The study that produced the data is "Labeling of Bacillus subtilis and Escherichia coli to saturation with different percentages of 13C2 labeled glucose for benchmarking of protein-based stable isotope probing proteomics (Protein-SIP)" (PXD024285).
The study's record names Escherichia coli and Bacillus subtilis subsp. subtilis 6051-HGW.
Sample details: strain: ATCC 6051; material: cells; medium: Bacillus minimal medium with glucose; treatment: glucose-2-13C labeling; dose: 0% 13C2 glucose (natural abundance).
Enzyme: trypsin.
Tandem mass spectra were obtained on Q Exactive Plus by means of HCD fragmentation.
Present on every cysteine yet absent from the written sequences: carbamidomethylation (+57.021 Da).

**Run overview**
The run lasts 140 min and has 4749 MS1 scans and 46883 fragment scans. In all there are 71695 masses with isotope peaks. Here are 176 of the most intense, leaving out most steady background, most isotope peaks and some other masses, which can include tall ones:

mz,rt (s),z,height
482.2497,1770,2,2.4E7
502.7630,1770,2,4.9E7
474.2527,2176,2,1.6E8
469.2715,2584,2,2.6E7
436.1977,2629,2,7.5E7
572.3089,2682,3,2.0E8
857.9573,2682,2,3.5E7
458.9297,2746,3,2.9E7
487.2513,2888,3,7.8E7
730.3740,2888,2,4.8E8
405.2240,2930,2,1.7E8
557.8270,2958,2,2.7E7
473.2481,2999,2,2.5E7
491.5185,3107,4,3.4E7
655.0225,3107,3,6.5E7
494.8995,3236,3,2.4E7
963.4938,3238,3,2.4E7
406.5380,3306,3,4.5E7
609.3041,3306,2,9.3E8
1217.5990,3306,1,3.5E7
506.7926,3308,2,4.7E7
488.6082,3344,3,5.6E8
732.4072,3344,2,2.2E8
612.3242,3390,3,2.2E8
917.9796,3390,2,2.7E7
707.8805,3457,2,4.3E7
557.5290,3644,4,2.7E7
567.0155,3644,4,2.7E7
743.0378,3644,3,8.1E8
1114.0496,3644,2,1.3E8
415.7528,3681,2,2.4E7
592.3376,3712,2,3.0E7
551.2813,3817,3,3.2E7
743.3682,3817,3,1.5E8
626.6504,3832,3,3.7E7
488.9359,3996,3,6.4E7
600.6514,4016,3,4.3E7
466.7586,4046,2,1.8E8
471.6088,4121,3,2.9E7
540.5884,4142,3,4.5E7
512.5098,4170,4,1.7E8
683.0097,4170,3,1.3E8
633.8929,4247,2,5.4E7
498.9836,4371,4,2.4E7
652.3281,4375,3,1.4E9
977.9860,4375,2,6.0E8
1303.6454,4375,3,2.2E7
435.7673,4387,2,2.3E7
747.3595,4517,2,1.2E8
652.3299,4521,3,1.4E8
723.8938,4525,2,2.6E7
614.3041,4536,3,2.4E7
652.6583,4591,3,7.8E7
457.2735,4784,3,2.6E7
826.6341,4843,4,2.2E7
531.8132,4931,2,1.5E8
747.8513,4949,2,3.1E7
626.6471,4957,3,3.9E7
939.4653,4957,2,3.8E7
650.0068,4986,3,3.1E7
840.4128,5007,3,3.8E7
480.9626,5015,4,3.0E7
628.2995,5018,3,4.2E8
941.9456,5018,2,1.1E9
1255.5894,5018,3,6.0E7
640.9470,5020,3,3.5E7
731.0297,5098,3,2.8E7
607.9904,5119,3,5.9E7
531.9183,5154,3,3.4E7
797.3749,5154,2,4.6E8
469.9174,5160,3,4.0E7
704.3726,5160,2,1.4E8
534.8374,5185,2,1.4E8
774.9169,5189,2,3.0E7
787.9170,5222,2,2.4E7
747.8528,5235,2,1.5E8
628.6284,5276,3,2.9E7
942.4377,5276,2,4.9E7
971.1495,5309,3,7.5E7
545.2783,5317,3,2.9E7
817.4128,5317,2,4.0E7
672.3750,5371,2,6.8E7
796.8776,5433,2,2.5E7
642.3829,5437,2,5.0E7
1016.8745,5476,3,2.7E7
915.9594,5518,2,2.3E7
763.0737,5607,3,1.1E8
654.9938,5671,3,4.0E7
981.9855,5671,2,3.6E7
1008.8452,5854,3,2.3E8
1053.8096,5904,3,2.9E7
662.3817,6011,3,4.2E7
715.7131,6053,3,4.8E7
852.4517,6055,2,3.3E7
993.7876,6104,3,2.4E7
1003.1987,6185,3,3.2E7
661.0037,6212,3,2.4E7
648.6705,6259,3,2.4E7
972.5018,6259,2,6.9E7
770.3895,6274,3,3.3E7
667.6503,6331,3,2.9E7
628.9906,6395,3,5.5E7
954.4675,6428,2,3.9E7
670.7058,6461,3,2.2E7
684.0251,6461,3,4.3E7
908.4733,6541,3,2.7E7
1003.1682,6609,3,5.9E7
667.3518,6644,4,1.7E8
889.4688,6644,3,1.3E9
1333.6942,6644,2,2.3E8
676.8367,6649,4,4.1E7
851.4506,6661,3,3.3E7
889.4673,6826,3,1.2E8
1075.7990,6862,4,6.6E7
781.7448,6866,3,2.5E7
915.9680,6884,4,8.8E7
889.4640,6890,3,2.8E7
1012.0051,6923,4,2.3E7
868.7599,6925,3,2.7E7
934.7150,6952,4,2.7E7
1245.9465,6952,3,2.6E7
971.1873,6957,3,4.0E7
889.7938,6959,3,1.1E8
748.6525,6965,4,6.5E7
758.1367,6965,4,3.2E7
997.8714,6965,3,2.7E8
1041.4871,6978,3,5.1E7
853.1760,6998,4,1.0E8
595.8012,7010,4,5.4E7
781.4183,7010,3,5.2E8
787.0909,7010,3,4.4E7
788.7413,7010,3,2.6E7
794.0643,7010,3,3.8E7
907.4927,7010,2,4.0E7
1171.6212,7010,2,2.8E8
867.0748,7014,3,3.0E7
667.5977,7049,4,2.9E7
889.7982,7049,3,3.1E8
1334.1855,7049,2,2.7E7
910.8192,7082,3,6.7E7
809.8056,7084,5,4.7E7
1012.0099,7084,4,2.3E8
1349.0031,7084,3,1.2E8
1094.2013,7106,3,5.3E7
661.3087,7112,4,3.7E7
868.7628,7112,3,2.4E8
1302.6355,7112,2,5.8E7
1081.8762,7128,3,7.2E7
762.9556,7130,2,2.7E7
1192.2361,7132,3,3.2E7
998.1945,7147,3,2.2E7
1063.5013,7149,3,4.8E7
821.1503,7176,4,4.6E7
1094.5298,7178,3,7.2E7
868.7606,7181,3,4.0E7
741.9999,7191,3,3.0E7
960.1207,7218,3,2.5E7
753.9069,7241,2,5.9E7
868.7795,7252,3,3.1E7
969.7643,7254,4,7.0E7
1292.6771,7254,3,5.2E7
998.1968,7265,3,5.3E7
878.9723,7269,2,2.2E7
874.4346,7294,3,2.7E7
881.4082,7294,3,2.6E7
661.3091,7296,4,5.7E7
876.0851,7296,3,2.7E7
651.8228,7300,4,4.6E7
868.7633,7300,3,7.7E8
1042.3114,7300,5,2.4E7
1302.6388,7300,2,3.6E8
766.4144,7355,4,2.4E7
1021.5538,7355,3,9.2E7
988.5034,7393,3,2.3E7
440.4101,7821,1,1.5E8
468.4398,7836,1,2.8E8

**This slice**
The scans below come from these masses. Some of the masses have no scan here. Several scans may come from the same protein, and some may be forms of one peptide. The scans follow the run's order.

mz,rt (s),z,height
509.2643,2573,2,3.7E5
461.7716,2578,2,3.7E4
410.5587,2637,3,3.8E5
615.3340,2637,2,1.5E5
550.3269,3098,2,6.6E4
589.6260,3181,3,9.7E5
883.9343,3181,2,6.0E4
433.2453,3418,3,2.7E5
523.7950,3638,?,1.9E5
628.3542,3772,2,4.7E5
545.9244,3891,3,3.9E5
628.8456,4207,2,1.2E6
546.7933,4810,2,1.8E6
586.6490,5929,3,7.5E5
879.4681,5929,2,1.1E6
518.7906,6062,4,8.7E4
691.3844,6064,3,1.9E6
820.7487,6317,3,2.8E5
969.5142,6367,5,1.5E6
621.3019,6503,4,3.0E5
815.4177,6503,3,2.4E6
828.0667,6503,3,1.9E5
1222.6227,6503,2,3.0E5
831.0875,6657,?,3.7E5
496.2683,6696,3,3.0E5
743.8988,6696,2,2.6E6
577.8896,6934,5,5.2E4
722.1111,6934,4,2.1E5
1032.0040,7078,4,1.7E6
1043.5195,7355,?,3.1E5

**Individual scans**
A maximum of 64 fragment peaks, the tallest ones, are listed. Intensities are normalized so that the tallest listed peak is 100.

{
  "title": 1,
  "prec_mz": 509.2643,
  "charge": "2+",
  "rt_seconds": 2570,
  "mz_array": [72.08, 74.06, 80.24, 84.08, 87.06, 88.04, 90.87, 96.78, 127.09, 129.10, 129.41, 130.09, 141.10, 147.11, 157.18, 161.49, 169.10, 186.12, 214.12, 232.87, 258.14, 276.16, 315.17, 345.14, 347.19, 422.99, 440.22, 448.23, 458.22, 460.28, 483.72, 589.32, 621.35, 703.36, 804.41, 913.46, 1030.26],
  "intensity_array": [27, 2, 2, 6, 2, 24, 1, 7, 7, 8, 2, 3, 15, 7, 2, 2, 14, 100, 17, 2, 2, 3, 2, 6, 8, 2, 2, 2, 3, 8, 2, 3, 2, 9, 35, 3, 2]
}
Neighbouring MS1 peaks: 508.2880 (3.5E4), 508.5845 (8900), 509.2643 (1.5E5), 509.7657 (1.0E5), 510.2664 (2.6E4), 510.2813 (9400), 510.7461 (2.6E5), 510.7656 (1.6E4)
Best candidate: NVTNELAEK (confidence 0.99)
From: Uncharacterized protein YjoA (yjoA, O34334)
Assignments: imm. V at 72.08 | imm. T at 74.06 | imm. K-17 at 84.08 | a(1) at 87.06 | y(1)-18 at 129.10 | y(1)-17 at 130.09 | y(1) at 147.11 | a(2) at 186.12 | b(2) at 214.12 | y(2)-18 at 258.14 | y(2) at 276.16 | b(3) at 315.17 | internal-TNE at 345.14 | y(3) at 347.19 | internal-TNEL at 458.22 | y(4) at 460.28 | y(5) at 589.32 | y(6) at 703.36 | y(7) at 804.41

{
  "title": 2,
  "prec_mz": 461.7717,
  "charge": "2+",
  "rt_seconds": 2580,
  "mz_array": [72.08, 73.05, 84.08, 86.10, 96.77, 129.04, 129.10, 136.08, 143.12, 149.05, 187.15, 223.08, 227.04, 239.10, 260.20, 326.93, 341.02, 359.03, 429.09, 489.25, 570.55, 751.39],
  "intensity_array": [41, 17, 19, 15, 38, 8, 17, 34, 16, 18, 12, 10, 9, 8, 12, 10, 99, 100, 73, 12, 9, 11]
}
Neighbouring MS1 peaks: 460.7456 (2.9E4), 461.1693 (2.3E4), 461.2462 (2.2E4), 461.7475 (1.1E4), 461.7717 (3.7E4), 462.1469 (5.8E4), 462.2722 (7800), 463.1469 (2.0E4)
Best candidate: KENYKIK (confidence 0.25)
From: Lanthionine synthetase C-like protein (subC, R9R8B8), if the peptide is right
Assignments: imm. K-17 at 84.08 | imm. L/I at 86.10 | y(1)-18 at 129.10 | imm. Y at 136.08 | y(2) at 260.20

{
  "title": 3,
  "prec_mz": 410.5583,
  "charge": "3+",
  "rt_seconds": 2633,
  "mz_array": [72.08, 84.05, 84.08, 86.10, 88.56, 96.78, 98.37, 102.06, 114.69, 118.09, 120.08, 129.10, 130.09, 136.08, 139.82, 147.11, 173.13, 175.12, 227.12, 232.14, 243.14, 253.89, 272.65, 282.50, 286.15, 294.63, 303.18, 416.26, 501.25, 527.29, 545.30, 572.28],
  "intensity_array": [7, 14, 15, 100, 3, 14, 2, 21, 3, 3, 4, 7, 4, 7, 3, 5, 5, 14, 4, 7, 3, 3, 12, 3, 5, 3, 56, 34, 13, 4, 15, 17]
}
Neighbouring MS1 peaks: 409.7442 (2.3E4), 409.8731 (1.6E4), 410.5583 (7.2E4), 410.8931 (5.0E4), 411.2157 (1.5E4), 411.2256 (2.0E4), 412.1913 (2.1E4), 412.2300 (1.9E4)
Best candidate: SRQEALEIAGR (confidence 0.99)
From: Translation initiation factor IF-3 (infC, P55872)
Assignments: imm. E-18 at 84.05 | imm. L/I at 86.10 | imm. E at 102.06 | y(1) at 175.12 | b(2)-17 at 227.12 | y(2) at 232.14 | internal-LE at 243.14 | y(3)-17 at 286.15 | y(3) at 303.18 | y(4) at 416.26 | b(4) at 501.25 | y(5)-18 at 527.29 | y(5) at 545.30 | b(5) at 572.28

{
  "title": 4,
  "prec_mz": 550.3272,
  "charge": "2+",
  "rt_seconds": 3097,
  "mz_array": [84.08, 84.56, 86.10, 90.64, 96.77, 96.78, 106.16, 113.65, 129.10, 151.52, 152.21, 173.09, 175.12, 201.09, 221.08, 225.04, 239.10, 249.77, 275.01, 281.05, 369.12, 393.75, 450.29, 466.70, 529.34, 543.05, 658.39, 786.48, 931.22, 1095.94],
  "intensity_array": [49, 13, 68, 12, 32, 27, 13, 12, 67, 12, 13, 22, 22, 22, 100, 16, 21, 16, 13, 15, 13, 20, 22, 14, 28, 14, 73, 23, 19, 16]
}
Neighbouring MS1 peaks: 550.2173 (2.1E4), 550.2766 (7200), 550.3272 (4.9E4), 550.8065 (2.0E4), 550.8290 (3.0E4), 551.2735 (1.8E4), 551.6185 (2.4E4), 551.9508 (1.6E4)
Best candidate: AEIKEILQR (confidence 0.99)
From: Uncharacterized protein YneT (yneT, Q45065)
Assignments: imm. K-17 at 84.08 | imm. L/I at 86.10 | a(2) at 173.09 | y(1) at 175.12 | b(2) at 201.09 | y(6)^2+ at 393.75 | y(7)^2+ at 450.29 | y(4) at 529.34 | y(5) at 658.39 | y(6) at 786.48

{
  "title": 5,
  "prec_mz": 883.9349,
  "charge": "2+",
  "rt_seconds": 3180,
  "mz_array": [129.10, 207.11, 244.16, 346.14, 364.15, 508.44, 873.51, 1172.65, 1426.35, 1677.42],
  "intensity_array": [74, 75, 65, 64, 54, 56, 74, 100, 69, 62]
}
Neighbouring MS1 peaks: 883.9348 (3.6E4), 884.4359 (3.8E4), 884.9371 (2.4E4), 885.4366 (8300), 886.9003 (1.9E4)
Best candidate: FSEACAEVATVETKPK (confidence 0.90)
From: Translation initiation factor IF-3 (infC, P55872)
Assignments: y(1)-18 at 129.10 | a(2) at 207.11 | y(2) at 244.16 | b(3)-18 at 346.14 | b(3) at 364.15 | y(8) at 873.51 | y(11) at 1172.65

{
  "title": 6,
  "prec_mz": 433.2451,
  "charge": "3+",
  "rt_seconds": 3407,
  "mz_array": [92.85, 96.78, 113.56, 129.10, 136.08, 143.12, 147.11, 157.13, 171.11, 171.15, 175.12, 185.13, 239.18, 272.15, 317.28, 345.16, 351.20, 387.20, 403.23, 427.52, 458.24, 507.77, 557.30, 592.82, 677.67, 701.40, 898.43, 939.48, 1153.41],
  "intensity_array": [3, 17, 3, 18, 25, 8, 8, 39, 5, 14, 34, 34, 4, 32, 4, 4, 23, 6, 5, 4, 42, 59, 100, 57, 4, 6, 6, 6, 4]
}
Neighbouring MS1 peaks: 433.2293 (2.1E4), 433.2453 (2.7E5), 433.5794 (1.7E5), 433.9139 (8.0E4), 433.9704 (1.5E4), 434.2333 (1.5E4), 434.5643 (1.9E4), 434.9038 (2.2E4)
Best candidate: IAVVGLSDRPDR (confidence 0.99)
From: Uncharacterized protein YneT (yneT, Q45065)
Assignments: internal-AV-28 at 143.12 | a(2) at 157.13 | internal-AV at 171.11 | y(1) at 175.12 | b(2) at 185.13 | y(4)^2+ at 272.15 | y(3) at 387.20 | y(8)^2+ at 458.24 | y(9)^2+ at 507.77 | y(10)^2+ at 557.30 | y(11)^2+ at 592.82 | y(8)-17 at 898.43

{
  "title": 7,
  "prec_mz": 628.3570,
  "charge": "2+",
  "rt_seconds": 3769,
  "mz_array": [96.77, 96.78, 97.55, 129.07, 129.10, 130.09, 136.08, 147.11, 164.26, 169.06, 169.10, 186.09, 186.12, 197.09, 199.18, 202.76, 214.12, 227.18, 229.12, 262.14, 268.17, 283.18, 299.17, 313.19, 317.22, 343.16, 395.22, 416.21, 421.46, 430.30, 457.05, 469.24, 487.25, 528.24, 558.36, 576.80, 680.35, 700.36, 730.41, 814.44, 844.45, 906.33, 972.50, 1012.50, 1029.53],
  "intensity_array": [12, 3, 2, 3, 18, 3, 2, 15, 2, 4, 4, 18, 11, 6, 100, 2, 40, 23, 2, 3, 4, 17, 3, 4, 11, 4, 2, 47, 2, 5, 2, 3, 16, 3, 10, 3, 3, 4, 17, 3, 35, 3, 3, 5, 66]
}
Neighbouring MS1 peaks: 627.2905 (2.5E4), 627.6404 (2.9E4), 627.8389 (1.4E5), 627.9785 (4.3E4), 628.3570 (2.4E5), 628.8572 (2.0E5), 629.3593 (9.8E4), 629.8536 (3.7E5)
Best candidate: LIGQNGDQLGIK (confidence 0.99)
From: Translation initiation factor IF-3 (infC, P55872)
Assignments: y(1)-18 at 129.10 | y(1)-17 at 130.09 | y(1) at 147.11 | internal-GQ at 186.09 | a(2) at 199.18 | b(2) at 227.18 | internal-IGQ at 299.17 | y(3) at 317.22 | y(4) at 430.30 | y(5) at 558.36 | y(7) at 730.41 | y(8) at 844.45 | y(10)-17 at 1012.50 | y(10) at 1029.53

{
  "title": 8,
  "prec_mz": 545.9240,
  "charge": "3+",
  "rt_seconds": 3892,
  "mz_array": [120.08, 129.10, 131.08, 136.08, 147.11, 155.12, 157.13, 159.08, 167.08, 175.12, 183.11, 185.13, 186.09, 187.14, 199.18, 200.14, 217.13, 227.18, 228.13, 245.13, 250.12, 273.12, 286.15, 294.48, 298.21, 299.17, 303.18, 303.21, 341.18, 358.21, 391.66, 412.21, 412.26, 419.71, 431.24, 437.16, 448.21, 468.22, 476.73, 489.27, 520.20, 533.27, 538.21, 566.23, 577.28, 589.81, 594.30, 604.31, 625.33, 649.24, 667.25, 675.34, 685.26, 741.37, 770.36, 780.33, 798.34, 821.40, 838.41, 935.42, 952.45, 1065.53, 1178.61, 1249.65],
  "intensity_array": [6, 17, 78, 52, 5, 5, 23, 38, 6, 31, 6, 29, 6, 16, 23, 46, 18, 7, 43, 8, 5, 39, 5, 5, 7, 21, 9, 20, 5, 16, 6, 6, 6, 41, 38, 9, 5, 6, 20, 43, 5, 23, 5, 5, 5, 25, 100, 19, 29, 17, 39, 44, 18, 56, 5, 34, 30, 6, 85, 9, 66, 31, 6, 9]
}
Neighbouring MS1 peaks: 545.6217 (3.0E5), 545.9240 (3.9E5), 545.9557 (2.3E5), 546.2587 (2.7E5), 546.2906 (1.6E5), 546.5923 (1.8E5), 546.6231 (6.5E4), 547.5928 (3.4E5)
Best candidate: EMGHTELPFYQQR (confidence 0.99)
From: Uncharacterized protein YjoA (yjoA, O34334)
Assignments: imm. F at 120.08 | imm. Y at 136.08 | y(1) at 175.12 | y(2)-17 at 286.15 | y(2) at 303.18 | y(6)^2+ at 419.71 | y(3) at 431.24 | b(4)-18 at 437.16 | b(8)^2+ at 448.21 | b(5)-18 at 538.21 | y(4)-17 at 577.28 | y(4) at 594.30 | b(6)-18 at 667.25 | b(6) at 685.26 | y(5) at 741.37 | b(7)-18 at 780.33 | b(7) at 798.34 | y(6)-17 at 821.40 | y(6) at 838.41
Probable second peptide in the scan: SANIALINYADGEKR, 3+, precursor 545.62. Ions: b(2) at 159.08 | b(3) at 273.12 | y(2) at 303.21 | y(4) at 489.27 | y(6) at 675.34 | y(8) at 952.45 | y(9) at 1065.53 | y(10) at 1178.61 | y(11) at 1249.65

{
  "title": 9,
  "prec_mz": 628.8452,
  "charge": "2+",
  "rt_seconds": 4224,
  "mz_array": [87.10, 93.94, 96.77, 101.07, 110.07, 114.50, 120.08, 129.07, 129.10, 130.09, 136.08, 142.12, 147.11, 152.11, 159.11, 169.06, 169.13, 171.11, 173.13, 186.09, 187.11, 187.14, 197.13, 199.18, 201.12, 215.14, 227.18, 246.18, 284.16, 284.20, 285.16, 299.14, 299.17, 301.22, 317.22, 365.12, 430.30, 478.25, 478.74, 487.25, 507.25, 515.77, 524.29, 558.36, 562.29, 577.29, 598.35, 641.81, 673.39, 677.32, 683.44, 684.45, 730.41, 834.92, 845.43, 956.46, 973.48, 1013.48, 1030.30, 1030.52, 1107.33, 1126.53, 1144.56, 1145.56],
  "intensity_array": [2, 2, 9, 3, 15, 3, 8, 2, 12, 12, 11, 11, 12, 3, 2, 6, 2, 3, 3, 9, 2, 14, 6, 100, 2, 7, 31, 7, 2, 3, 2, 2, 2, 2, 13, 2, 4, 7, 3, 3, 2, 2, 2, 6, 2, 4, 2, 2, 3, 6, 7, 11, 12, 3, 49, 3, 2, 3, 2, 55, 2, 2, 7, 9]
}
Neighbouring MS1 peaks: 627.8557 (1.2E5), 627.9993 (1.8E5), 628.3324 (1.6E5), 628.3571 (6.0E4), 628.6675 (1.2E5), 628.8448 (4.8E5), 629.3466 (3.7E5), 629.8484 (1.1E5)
Relative to scan 7, this peptide measures about 0.98 Da heavier. Recurring here: scan 7's b(2), y(1), y(3), y(4), y(5) and y(7). Moved by the same mass: scan 7's y(8) to 845.43, y(10) to 1030.52.
Best candidate: LIGQN[+0.9840]GDQLGIK (confidence 0.99)
From: Translation initiation factor IF-3 (infC, P55872)
Assignments: imm. Q at 101.07 | y(1)-18 at 129.10 | y(1)-17 at 130.09 | y(1) at 147.11 | internal-IG at 171.11 | internal-GQ at 186.09 | a(2) at 199.18 | b(2) at 227.18 | b(3) at 284.20 | internal-IGQ at 299.17 | y(3) at 317.22 | y(4) at 430.30 | y(9)-18^2+ at 478.25 | y(9)-17^2+ at 478.74 | y(9)^2+ at 487.25 | y(10)-17^2+ at 507.25 | y(10)^2+ at 515.77 | y(5) at 558.36 | y(6) at 673.39 | y(7) at 730.41 | y(8) at 845.43 | y(9)-17 at 956.46 | y(10)-17 at 1013.48 | y(10) at 1030.52

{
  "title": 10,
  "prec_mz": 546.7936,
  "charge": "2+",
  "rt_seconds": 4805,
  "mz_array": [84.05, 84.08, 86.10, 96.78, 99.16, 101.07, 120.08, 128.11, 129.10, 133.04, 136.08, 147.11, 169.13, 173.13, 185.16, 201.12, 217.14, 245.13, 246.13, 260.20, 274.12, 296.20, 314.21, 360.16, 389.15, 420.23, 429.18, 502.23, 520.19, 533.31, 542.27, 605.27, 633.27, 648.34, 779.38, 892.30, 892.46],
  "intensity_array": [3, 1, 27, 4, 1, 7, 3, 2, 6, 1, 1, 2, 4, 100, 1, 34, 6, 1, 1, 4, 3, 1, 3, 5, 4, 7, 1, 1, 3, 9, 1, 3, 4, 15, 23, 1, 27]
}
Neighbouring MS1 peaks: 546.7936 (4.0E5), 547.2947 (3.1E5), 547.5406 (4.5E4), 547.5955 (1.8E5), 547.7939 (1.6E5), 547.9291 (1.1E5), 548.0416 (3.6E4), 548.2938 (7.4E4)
Best candidate: TVIMDLCIK (confidence 0.99)
From: Uncharacterized protein YneT (yneT, Q45065)
Assignments: imm. K-17 at 84.08 | imm. L/I at 86.10 | y(1)-18 at 129.10 | imm. C(cam) at 133.04 | y(1) at 147.11 | a(2) at 173.13 | b(2) at 201.12 | internal-IM-28 at 217.14 | internal-IM at 245.13 | internal-LC-28 at 246.13 | y(2) at 260.20 | internal-LC at 274.12 | b(3)-18 at 296.20 | b(3) at 314.21 | internal-IMD at 360.16 | internal-DLC at 389.15 | y(3) at 420.23 | internal-DLCI at 502.23 | internal-MDLC at 520.19 | y(4) at 533.31 | b(5)-18 at 542.27 | y(5) at 648.34 | y(6) at 779.38 | y(7) at 892.46

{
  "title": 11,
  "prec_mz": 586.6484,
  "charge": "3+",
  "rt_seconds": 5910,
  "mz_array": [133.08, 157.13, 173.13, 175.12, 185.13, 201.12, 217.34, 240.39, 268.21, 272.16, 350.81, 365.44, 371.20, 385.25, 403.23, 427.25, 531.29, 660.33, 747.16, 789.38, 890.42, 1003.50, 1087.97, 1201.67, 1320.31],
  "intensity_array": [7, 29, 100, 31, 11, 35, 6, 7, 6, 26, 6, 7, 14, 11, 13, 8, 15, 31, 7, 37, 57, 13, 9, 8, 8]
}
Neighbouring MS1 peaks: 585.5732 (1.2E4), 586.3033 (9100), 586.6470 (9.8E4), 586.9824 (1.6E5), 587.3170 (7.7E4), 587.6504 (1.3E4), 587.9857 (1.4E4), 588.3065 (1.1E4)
Best candidate: TVAILEQLTEEQLDR (confidence 0.99)
From: Uncharacterized protein YjoA (yjoA, O34334)
Assignments: internal-AI-28 at 157.13 | a(2) at 173.13 | y(1) at 175.12 | internal-AI at 185.13 | b(2) at 201.12 | b(3) at 272.16 | internal-LEQ at 371.20 | b(4) at 385.25 | y(3) at 403.23 | internal-AILE at 427.25 | y(4) at 531.29 | y(5) at 660.33 | y(6) at 789.38 | y(7) at 890.42 | y(8) at 1003.50

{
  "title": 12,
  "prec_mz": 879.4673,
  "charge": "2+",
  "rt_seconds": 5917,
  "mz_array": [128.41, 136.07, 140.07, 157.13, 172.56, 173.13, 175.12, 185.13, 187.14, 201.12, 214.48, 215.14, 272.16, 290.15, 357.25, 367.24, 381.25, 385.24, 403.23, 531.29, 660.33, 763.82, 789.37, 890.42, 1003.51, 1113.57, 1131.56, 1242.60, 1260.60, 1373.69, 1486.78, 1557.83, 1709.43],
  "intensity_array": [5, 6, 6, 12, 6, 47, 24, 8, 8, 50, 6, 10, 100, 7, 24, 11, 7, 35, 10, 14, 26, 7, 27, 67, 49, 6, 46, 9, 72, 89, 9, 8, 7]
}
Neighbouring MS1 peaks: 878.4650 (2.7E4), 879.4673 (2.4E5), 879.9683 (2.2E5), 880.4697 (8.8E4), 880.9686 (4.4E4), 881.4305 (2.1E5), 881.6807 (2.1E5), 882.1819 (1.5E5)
The same neutral mass as scan 11, at another charge and at about the same time. The peaks in common include that scan's b(4), y(1), y(3), y(4), y(5), y(6), y(7) and y(8).
Best candidate: TVAILEQLTEEQLDR (confidence 0.99)
From: Uncharacterized protein YjoA (yjoA, O34334)
Assignments: internal-AI-28 at 157.13 | a(2) at 173.13 | y(1) at 175.12 | internal-AI at 185.13 | internal-LT-28 at 187.14 | b(2) at 201.12 | internal-LT at 215.14 | b(3) at 272.16 | y(2) at 290.15 | a(4) at 357.25 | b(4)-18 at 367.24 | b(4) at 385.24 | y(3) at 403.23 | y(4) at 531.29 | y(5) at 660.33 | y(6) at 789.37 | y(7) at 890.42 | y(8) at 1003.51 | y(9) at 1131.56 | y(10)-18 at 1242.60 | y(10) at 1260.60 | y(11) at 1373.69 | y(12) at 1486.78

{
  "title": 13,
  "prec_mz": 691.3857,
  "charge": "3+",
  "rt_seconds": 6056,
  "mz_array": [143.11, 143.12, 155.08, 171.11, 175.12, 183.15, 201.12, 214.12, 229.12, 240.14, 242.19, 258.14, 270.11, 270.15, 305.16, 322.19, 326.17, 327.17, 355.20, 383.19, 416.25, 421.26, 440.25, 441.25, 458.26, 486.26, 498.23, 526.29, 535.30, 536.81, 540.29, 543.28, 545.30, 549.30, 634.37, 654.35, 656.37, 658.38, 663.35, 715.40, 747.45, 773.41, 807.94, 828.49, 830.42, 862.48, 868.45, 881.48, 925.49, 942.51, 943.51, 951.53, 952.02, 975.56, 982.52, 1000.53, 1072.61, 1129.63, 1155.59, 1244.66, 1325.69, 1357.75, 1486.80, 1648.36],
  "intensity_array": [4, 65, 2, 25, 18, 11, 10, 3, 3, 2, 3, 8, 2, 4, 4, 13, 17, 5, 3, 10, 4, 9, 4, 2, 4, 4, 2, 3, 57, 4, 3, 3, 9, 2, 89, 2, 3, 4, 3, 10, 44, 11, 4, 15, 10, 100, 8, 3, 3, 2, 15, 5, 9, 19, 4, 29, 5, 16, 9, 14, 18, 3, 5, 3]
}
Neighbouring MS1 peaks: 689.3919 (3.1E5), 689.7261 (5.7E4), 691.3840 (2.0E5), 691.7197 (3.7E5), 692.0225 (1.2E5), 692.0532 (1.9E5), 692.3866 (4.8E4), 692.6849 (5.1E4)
Best candidate: AVSSLKEIDGPIDIVNVFR (confidence 0.99)
From: Uncharacterized protein YneT (yneT, Q45065)
Assignments: a(2) at 143.12 | internal-GP at 155.08 | b(2) at 171.11 | y(1) at 175.12 | internal-SL at 201.12 | internal-VN at 214.12 | internal-ID at 229.12 | b(3)-18 at 240.14 | internal-LK at 242.19 | b(3) at 258.14 | internal-DGP at 270.11 | y(2)-17 at 305.16 | y(2) at 322.19 | internal-PID at 326.17 | b(4)-18 at 327.17 | internal-IDGP at 383.19 | internal-SSLK at 416.25 | y(3) at 421.26 | b(5)-18 at 440.25 | b(5) at 458.26 | internal-KEID at 486.26 | y(4) at 535.30 | y(9)^2+ at 536.81 | b(11)-18^2+ at 540.29 | b(11)^2+ at 549.30 | y(5) at 634.37 | b(13)-18^2+ at 654.35 | b(13)^2+ at 663.35 | b(7) at 715.40 | y(6) at 747.45 | y(14)^2+ at 807.94 | b(8) at 828.49 | y(7) at 862.48 | b(9)-18 at 925.49 | y(17)-18^2+ at 942.51 | b(9) at 943.51 | y(17)^2+ at 951.53 | y(17)^2+ M+1 at 952.02 | y(8) at 975.56 | b(10)-18 at 982.52 | b(10) at 1000.53 | y(9) at 1072.61 | y(10) at 1129.63 | y(11) at 1244.66 | b(13) at 1325.69 | y(12) at 1357.75 | y(13) at 1486.80

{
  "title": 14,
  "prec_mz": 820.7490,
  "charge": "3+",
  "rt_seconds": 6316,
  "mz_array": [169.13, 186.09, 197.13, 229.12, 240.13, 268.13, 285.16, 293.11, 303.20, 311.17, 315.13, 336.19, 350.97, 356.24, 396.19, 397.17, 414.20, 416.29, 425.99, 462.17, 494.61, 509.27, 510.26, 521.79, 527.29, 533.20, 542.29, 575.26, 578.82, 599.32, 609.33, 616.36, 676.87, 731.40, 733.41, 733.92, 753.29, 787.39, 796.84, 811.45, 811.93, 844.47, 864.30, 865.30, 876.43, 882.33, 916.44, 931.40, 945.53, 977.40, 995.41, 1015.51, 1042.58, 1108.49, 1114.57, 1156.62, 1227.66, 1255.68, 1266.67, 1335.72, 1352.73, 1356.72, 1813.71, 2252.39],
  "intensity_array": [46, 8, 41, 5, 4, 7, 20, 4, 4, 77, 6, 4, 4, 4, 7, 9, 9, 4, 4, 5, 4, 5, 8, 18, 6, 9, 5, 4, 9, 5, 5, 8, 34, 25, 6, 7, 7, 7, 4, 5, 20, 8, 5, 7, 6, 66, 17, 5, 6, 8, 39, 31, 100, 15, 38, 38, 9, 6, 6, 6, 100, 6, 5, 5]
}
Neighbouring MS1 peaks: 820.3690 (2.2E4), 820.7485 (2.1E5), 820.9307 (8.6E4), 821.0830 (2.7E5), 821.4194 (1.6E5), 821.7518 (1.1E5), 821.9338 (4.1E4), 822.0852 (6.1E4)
Best candidate: AM[+15.9949]QDAGYEIIPVNPTIDEALGVK (confidence 0.99)
From: Uncharacterized protein YneT (yneT, Q45065)
Assignments: internal-PV-28 at 169.13 | internal-PV at 197.13 | internal-ID at 229.12 | internal-YE at 293.11 | y(3) at 303.20 | internal-PVN at 311.17 | internal-QDA at 315.13 | y(4) at 416.29 | b(4) at 462.17 | internal-PVNPT at 509.27 | y(10)^2+ at 521.79 | b(5) at 533.20 | y(11)^2+ at 578.82 | y(6) at 616.36 | y(13)^2+ at 676.87 | y(7) at 731.40 | y(14)^2+ at 733.41 | y(14)^2+ M+1 at 733.92 | b(7) at 753.29 | y(8) at 844.47 | b(8)-18 at 864.30 | b(8)-17 at 865.30 | b(8) at 882.33 | y(9) at 945.53 | b(9)-18 at 977.40 | b(9) at 995.41 | y(10) at 1042.58 | b(10) at 1108.49 | y(11) at 1156.62 | y(12) at 1255.68 | y(13)-17 at 1335.72 | y(13) at 1352.73

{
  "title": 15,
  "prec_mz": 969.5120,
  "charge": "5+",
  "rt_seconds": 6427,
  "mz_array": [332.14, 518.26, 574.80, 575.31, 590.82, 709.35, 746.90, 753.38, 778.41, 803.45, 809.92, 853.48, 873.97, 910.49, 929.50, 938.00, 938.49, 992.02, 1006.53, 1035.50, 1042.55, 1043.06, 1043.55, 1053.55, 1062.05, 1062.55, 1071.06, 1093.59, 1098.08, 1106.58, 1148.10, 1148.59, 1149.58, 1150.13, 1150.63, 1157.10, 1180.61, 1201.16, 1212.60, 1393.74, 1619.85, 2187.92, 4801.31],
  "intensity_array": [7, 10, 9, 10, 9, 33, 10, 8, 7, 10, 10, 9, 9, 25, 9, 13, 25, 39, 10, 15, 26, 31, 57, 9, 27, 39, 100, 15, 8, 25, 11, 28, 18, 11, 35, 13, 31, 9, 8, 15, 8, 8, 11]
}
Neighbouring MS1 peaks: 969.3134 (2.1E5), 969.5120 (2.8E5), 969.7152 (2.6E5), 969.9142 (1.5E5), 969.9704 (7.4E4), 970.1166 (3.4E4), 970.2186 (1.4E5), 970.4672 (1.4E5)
Best candidate: none found

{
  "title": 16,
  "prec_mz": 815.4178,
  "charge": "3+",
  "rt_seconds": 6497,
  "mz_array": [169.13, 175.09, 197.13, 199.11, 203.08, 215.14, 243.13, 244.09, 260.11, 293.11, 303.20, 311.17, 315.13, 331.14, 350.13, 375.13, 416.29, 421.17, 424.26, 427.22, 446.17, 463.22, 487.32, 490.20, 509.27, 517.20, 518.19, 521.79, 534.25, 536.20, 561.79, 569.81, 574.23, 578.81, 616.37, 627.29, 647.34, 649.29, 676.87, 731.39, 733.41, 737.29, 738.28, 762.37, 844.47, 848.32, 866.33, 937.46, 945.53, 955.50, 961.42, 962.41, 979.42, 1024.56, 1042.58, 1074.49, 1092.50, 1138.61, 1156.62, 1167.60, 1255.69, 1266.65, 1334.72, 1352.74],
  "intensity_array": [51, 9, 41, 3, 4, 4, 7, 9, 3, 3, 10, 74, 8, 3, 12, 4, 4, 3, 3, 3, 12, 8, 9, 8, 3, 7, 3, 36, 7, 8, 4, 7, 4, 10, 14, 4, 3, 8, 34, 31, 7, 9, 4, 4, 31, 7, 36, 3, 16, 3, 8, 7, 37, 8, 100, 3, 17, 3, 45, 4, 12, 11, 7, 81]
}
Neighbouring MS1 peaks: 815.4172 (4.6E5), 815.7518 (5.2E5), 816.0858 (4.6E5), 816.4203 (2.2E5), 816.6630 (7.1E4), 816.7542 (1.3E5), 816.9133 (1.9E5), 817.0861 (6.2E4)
Compared with scan 14, the neutral mass is about 15.99 Da lighter. Shared peaks include scan 14's y(10), y(10)^2+, y(11), y(11)^2+, y(12), y(13), y(13)^2+ and y(14)^2+. Shifted by that mass: that scan's b(4) to 446.17, b(5) to 517.20, b(7) to 737.29, b(8) to 866.33, b(9) to 979.42.
Best candidate: AMQDAGYEIIPVNPTIDEALGVK (confidence 0.99)
From: Uncharacterized protein YneT (yneT, Q45065)
Assignments: internal-PV-28 at 169.13 | a(2) at 175.09 | internal-PV at 197.13 | internal-PT at 199.11 | b(2) at 203.08 | internal-TI at 215.14 | internal-EI at 243.13 | internal-QD at 244.09 | internal-MQ at 260.11 | internal-YE at 293.11 | y(3) at 303.20 | internal-PVN at 311.17 | internal-QDA at 315.13 | b(3) at 331.14 | internal-GYE at 350.13 | internal-MQD at 375.13 | y(4) at 416.29 | internal-AGYE at 421.17 | internal-IPVN at 424.26 | internal-PTID at 427.22 | b(4) at 446.17 | internal-GYEI at 463.22 | y(5) at 487.32 | internal-PVNPT at 509.27 | b(5) at 517.20 | y(10)^2+ at 521.79 | y(11)-18^2+ at 569.81 | b(6) at 574.23 | y(11)^2+ at 578.81 | y(6) at 616.37 | internal-PTIDEA at 627.29 | y(13)^2+ at 676.87 | y(7) at 731.39 | y(14)^2+ at 733.41 | b(7) at 737.29 | y(8) at 844.47 | b(8)-18 at 848.32 | b(8) at 866.33 | y(9) at 945.53 | b(9) at 979.42 | y(10)-18 at 1024.56 | y(10) at 1042.58 | b(10)-18 at 1074.49 | b(10) at 1092.50 | y(11)-18 at 1138.61 | y(11) at 1156.62 | y(12) at 1255.69 | y(13)-18 at 1334.72 | y(13) at 1352.74

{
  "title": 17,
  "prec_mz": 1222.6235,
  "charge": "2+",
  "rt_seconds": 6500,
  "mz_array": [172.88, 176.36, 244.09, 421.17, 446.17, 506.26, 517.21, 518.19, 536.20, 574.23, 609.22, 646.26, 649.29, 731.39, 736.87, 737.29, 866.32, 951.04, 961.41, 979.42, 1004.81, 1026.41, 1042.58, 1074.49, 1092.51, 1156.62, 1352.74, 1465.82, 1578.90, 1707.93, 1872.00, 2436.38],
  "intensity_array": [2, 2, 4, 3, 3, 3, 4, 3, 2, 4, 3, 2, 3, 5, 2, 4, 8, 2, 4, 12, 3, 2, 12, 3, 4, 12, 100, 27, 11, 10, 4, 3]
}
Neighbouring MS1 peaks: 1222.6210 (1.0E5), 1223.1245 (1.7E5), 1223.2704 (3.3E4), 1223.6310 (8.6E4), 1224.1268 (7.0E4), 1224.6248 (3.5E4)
The same neutral mass as scan 16, in a different charge state and at about the same time. Recurring here: scan 16's b(7), b(8), b(9), b(10), y(7), y(10), y(11) and y(13).
Best candidate: AMQDAGYEIIPVNPTIDEALGVK (confidence 0.90)
From: Uncharacterized protein YneT (yneT, Q45065)
Assignments: internal-QD at 244.09 | internal-AGYE at 421.17 | b(4) at 446.17 | b(5) at 517.21 | b(6) at 574.23 | y(7) at 731.39 | b(7) at 737.29 | b(8) at 866.32 | b(9)-18 at 961.41 | b(9) at 979.42 | y(10) at 1042.58 | b(10)-18 at 1074.49 | b(10) at 1092.51 | y(11) at 1156.62 | y(13) at 1352.74 | y(14) at 1465.82 | y(15) at 1578.90 | y(16) at 1707.93

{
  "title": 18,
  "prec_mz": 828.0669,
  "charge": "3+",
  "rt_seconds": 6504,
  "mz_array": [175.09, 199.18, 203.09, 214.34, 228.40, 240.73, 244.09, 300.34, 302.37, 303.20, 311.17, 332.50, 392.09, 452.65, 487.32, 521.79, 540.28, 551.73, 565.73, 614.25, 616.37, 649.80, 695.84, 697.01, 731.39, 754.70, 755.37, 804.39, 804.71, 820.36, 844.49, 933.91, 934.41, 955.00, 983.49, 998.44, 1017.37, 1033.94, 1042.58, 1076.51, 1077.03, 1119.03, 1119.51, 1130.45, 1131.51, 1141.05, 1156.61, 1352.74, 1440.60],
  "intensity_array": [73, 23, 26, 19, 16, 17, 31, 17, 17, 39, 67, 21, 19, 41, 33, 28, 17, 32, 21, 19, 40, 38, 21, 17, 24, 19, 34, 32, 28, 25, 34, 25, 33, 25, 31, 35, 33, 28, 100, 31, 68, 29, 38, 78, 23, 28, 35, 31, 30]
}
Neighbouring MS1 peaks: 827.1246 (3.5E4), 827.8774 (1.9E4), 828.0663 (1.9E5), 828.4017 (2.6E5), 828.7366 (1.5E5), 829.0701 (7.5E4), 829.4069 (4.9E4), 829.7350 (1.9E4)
Against scan 17, this peptide measures about 37.95 Da heavier. Shared peaks include that scan's y(7), y(10), y(11) and y(13). Moved by the same mass: scan 17's b(9) to 1017.37, b(10) to 1130.45.
Best candidate: AMQDAGYEIIPVNPTIDEALGVK plus a calcium ion in place of two protons (+37.947 Da), site not determined (confidence 0.90)
From: Uncharacterized protein YneT (yneT, Q45065)
Assignments: a(2) at 175.09 | b(2) at 203.09 | internal-QD at 244.09 | y(3) at 303.20 | internal-PVN at 311.17 | y(5) at 487.32 | y(10)^2+ at 521.79 | y(6) at 616.37 | y(7) at 731.39 | y(22)^3+ at 804.39 | y(8) at 844.49 | y(17)^2+ at 955.00 | y(18)^2+ at 983.49 | b(9) at 1017.37 | y(10) at 1042.58 | y(20)^2+ at 1076.51 | b(10) at 1130.45 | y(11) at 1156.61 | y(13) at 1352.74 | b(13) at 1440.60

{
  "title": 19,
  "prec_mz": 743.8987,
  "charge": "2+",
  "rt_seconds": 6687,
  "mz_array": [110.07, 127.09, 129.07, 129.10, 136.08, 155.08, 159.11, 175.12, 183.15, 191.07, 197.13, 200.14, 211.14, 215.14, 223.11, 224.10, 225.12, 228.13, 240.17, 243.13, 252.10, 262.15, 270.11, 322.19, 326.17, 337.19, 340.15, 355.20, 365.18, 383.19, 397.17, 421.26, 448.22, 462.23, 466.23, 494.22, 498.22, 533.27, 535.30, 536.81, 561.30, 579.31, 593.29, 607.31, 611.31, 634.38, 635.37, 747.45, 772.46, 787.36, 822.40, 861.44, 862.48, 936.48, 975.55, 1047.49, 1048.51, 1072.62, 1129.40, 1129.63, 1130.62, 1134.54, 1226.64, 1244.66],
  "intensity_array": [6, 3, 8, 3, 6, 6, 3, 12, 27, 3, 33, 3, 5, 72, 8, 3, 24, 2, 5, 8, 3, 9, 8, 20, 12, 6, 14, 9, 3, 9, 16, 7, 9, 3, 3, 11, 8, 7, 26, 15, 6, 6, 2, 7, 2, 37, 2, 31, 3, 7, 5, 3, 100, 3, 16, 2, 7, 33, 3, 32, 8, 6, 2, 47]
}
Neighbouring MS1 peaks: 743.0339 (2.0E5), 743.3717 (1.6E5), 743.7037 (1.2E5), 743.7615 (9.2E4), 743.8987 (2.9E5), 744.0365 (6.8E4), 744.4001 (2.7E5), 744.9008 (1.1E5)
Relative to scan 13, the neutral mass is about 585.35 Da lighter. The peaks in common include scan 13's y(3), y(4), y(6), y(7), y(9), y(9)^2+, y(10) and y(11). Shifted by that mass: that scan's b(8) to 243.13 (b(2) here).
Best candidate: EIDGPIDIVNVFR (confidence 0.99)
From: Uncharacterized protein YneT (yneT, Q45065)
Assignments: internal-GP-28 at 127.09 | internal-GP at 155.08 | y(1) at 175.12 | internal-PI-28 at 183.15 | internal-PI at 211.14 | a(2) at 215.14 | b(2)-18 at 225.12 | b(2) at 243.13 | internal-DGP at 270.11 | y(2) at 322.19 | internal-PID at 326.17 | b(3)-18 at 340.15 | internal-IDGP at 383.19 | b(4)-18 at 397.17 | y(3) at 421.26 | b(5)-18 at 494.22 | y(4) at 535.30 | y(9)^2+ at 536.81 | b(6)-18 at 607.31 | y(6) at 747.45 | y(7) at 862.48 | y(9) at 1072.62 | y(10) at 1129.63 | y(11) at 1244.66

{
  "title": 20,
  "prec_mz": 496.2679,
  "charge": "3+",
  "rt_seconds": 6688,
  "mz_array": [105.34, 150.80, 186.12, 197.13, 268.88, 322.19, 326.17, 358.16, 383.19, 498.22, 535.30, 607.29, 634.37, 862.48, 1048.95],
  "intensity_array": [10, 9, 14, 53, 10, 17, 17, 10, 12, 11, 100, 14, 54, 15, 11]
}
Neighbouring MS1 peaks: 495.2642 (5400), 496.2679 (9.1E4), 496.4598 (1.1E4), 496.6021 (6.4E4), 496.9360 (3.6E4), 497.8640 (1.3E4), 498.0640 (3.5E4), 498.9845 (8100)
The same neutral mass as scan 19, in a different charge state and at about the same time. Shared peaks include that scan's y(2), y(4) and y(7).
Best candidate: EIDGPIDIVNVFR (confidence 0.90)
From: Uncharacterized protein YneT (yneT, Q45065)
Assignments: y(2) at 322.19 | internal-PID at 326.17 | b(3) at 358.16 | internal-IDGP at 383.19 | y(4) at 535.30 | y(5) at 634.37 | y(7) at 862.48

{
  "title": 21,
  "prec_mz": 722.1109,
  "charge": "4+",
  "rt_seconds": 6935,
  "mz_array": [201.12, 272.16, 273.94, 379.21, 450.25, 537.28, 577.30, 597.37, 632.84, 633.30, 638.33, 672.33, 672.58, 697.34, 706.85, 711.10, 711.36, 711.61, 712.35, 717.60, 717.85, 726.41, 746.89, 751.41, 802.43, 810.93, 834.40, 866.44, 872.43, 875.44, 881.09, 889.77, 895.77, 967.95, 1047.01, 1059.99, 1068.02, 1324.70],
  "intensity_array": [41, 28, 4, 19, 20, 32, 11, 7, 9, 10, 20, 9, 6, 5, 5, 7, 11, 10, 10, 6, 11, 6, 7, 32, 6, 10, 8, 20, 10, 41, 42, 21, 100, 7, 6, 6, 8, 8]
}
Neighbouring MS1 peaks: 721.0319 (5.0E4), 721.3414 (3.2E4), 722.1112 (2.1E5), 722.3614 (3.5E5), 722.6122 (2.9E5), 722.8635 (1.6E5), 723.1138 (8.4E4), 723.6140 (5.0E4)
Best candidate: TVAILEQLTEEQLDREIDLTSAFGR, carrying a calcium ion in place of two protons (+37.947 Da) at an undetermined site (confidence 0.90)
From: Uncharacterized protein YjoA (yjoA, O34334)
Assignments: b(2) at 201.12 | b(3) at 272.16 | y(3) at 379.21 | y(4) at 450.25 | y(5) at 537.28 | y(11)^2+ at 632.84 | y(6) at 638.33 | precursor-18^4+ at 717.60 | precursor-17^4+ at 717.85 | y(13)^2+ at 746.89 | y(7) at 751.41 | y(14)^2+ at 810.93 | y(21)^3+ at 834.40 | y(8) at 866.44 | y(15)^2+ at 875.44 | y(23)^3+ at 895.77 | b(18)^2+ at 1068.02

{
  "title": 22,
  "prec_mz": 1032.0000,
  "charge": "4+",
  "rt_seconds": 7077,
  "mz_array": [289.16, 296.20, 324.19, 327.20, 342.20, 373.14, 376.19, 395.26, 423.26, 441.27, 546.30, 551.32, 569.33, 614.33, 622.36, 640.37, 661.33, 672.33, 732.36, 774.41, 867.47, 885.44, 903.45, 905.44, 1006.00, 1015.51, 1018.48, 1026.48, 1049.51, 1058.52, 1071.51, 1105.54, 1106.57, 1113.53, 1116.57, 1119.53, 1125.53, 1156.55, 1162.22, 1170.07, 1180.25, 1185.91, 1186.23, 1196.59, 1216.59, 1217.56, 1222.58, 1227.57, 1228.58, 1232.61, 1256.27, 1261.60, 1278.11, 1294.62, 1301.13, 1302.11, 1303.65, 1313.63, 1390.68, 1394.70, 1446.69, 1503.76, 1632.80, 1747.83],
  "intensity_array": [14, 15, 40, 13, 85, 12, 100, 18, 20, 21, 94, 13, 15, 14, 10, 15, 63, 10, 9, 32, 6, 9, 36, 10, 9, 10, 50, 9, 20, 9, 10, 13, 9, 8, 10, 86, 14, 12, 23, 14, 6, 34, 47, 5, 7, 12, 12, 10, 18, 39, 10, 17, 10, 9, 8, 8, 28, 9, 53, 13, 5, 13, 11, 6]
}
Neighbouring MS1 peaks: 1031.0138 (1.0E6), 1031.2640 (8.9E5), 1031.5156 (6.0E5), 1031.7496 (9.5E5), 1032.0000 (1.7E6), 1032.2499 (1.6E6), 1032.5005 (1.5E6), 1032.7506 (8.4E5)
Best candidate: RSEQLPGVAEEFLETDAPVFWAQQGLVNEEAYQMLK at M+2 (confidence 0.35); else RSEQLPGVAEEFLETDAPVFWAQQ[+0.9840]GLVNEEAYQMLK at M+1 (confidence 0.15); else RSEQLPGVAEEFLETDAPVFWAQ[+0.9840]QGLVNEEAYQMLK at M+1 (confidence 0.10)
The 1 Da shift has two readings: isotope or deamidation.
From: Uncharacterized protein YneT (yneT, Q45065), if the peptide is right
Assignments (best match): b(7)-17^2+ at 376.19 | b(5) at 614.33 | b(12)^2+ at 672.33 | b(8) at 867.47 | y(9) at 1125.53 | b(11) at 1196.59 | b(22)-17^2+ at 1228.58 | b(23)^2+ at 1301.13 | y(24)^2+ at 1390.68 | y(12) at 1394.70 | y(14)-18 at 1632.80

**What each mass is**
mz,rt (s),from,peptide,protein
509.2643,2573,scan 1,NVTNELAEK,yjoA
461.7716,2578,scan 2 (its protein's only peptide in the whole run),KENYKIK (only a guess),"subC, if the peptide is right (rests on one peptide)"
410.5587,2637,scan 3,SRQEALEIAGR,infC
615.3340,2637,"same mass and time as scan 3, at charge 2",SRQEALEIAGR,infC
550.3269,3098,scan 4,AEIKEILQR,yneT
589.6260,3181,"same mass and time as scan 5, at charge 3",FSEACAEVATVETKPK,infC
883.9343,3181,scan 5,FSEACAEVATVETKPK,infC
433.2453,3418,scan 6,IAVVGLSDRPDR,yneT
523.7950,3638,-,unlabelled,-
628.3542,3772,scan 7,LIGQNGDQLGIK,infC
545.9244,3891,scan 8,EMGHTELPFYQQR,yjoA
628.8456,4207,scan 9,LIGQN[+0.9840]GDQLGIK,infC
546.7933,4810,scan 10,TVIMDLCIK,yneT
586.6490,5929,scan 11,TVAILEQLTEEQLDR,yjoA
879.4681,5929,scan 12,TVAILEQLTEEQLDR,yjoA
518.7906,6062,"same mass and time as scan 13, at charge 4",AVSSLKEIDGPIDIVNVFR,yneT
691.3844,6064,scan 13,AVSSLKEIDGPIDIVNVFR,yneT
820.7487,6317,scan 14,AM[+15.9949]QDAGYEIIPVNPTIDEALGVK,yneT
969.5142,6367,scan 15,unlabelled,-
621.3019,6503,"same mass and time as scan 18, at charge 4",AMQDAGYEIIPVNPTIDEALGVK + a calcium ion in place of two protons (+37.947 Da) (site open),yneT
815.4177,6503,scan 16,AMQDAGYEIIPVNPTIDEALGVK,yneT
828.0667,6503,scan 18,"AMQDAGYEIIPVNPTIDEALGVK, carrying a calcium ion in place of two protons (+37.947 Da) at an undetermined site",yneT
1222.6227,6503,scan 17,AMQDAGYEIIPVNPTIDEALGVK,yneT
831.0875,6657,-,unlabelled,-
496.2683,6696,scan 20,EIDGPIDIVNVFR,yneT
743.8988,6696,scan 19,EIDGPIDIVNVFR,yneT
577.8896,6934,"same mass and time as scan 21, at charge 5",TVAILEQLTEEQLDREIDLTSAFGR with a calcium ion in place of two protons (+37.947 Da); the site is not settled,yjoA
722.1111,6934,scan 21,TVAILEQLTEEQLDREIDLTSAFGR + a calcium ion in place of two protons (+37.947 Da) (site open),yjoA
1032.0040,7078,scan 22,RSEQLPGVAEEFLETDAPVFWAQQGLVNEEAYQMLK at M+2 (only a guess),"yneT, if the peptide is right"
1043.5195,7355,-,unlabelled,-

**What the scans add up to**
- Scans 1, 8, 11, 12 and 21: 4 peptides of Uncharacterized protein YjoA (yjoA, O34334). These scans cover residues 16-24, 89-113 and 141-153 of its 154 residues.
- Scans 3, 5, 7 and 9: 3 peptides of Translation initiation factor IF-3 (infC, P55872). These scans cover residues 19-41 and 141-156 of its 173 residues.
- Scans 4, 6, 10, 13, 14, 16, 17, 18, 19 and 20: 6 peptides of Uncharacterized protein YneT (yneT, Q45065). These scans cover residues 7-15, 19-30, 38-79 and 120-128 of its 135 residues. Scan 22 may belong here too.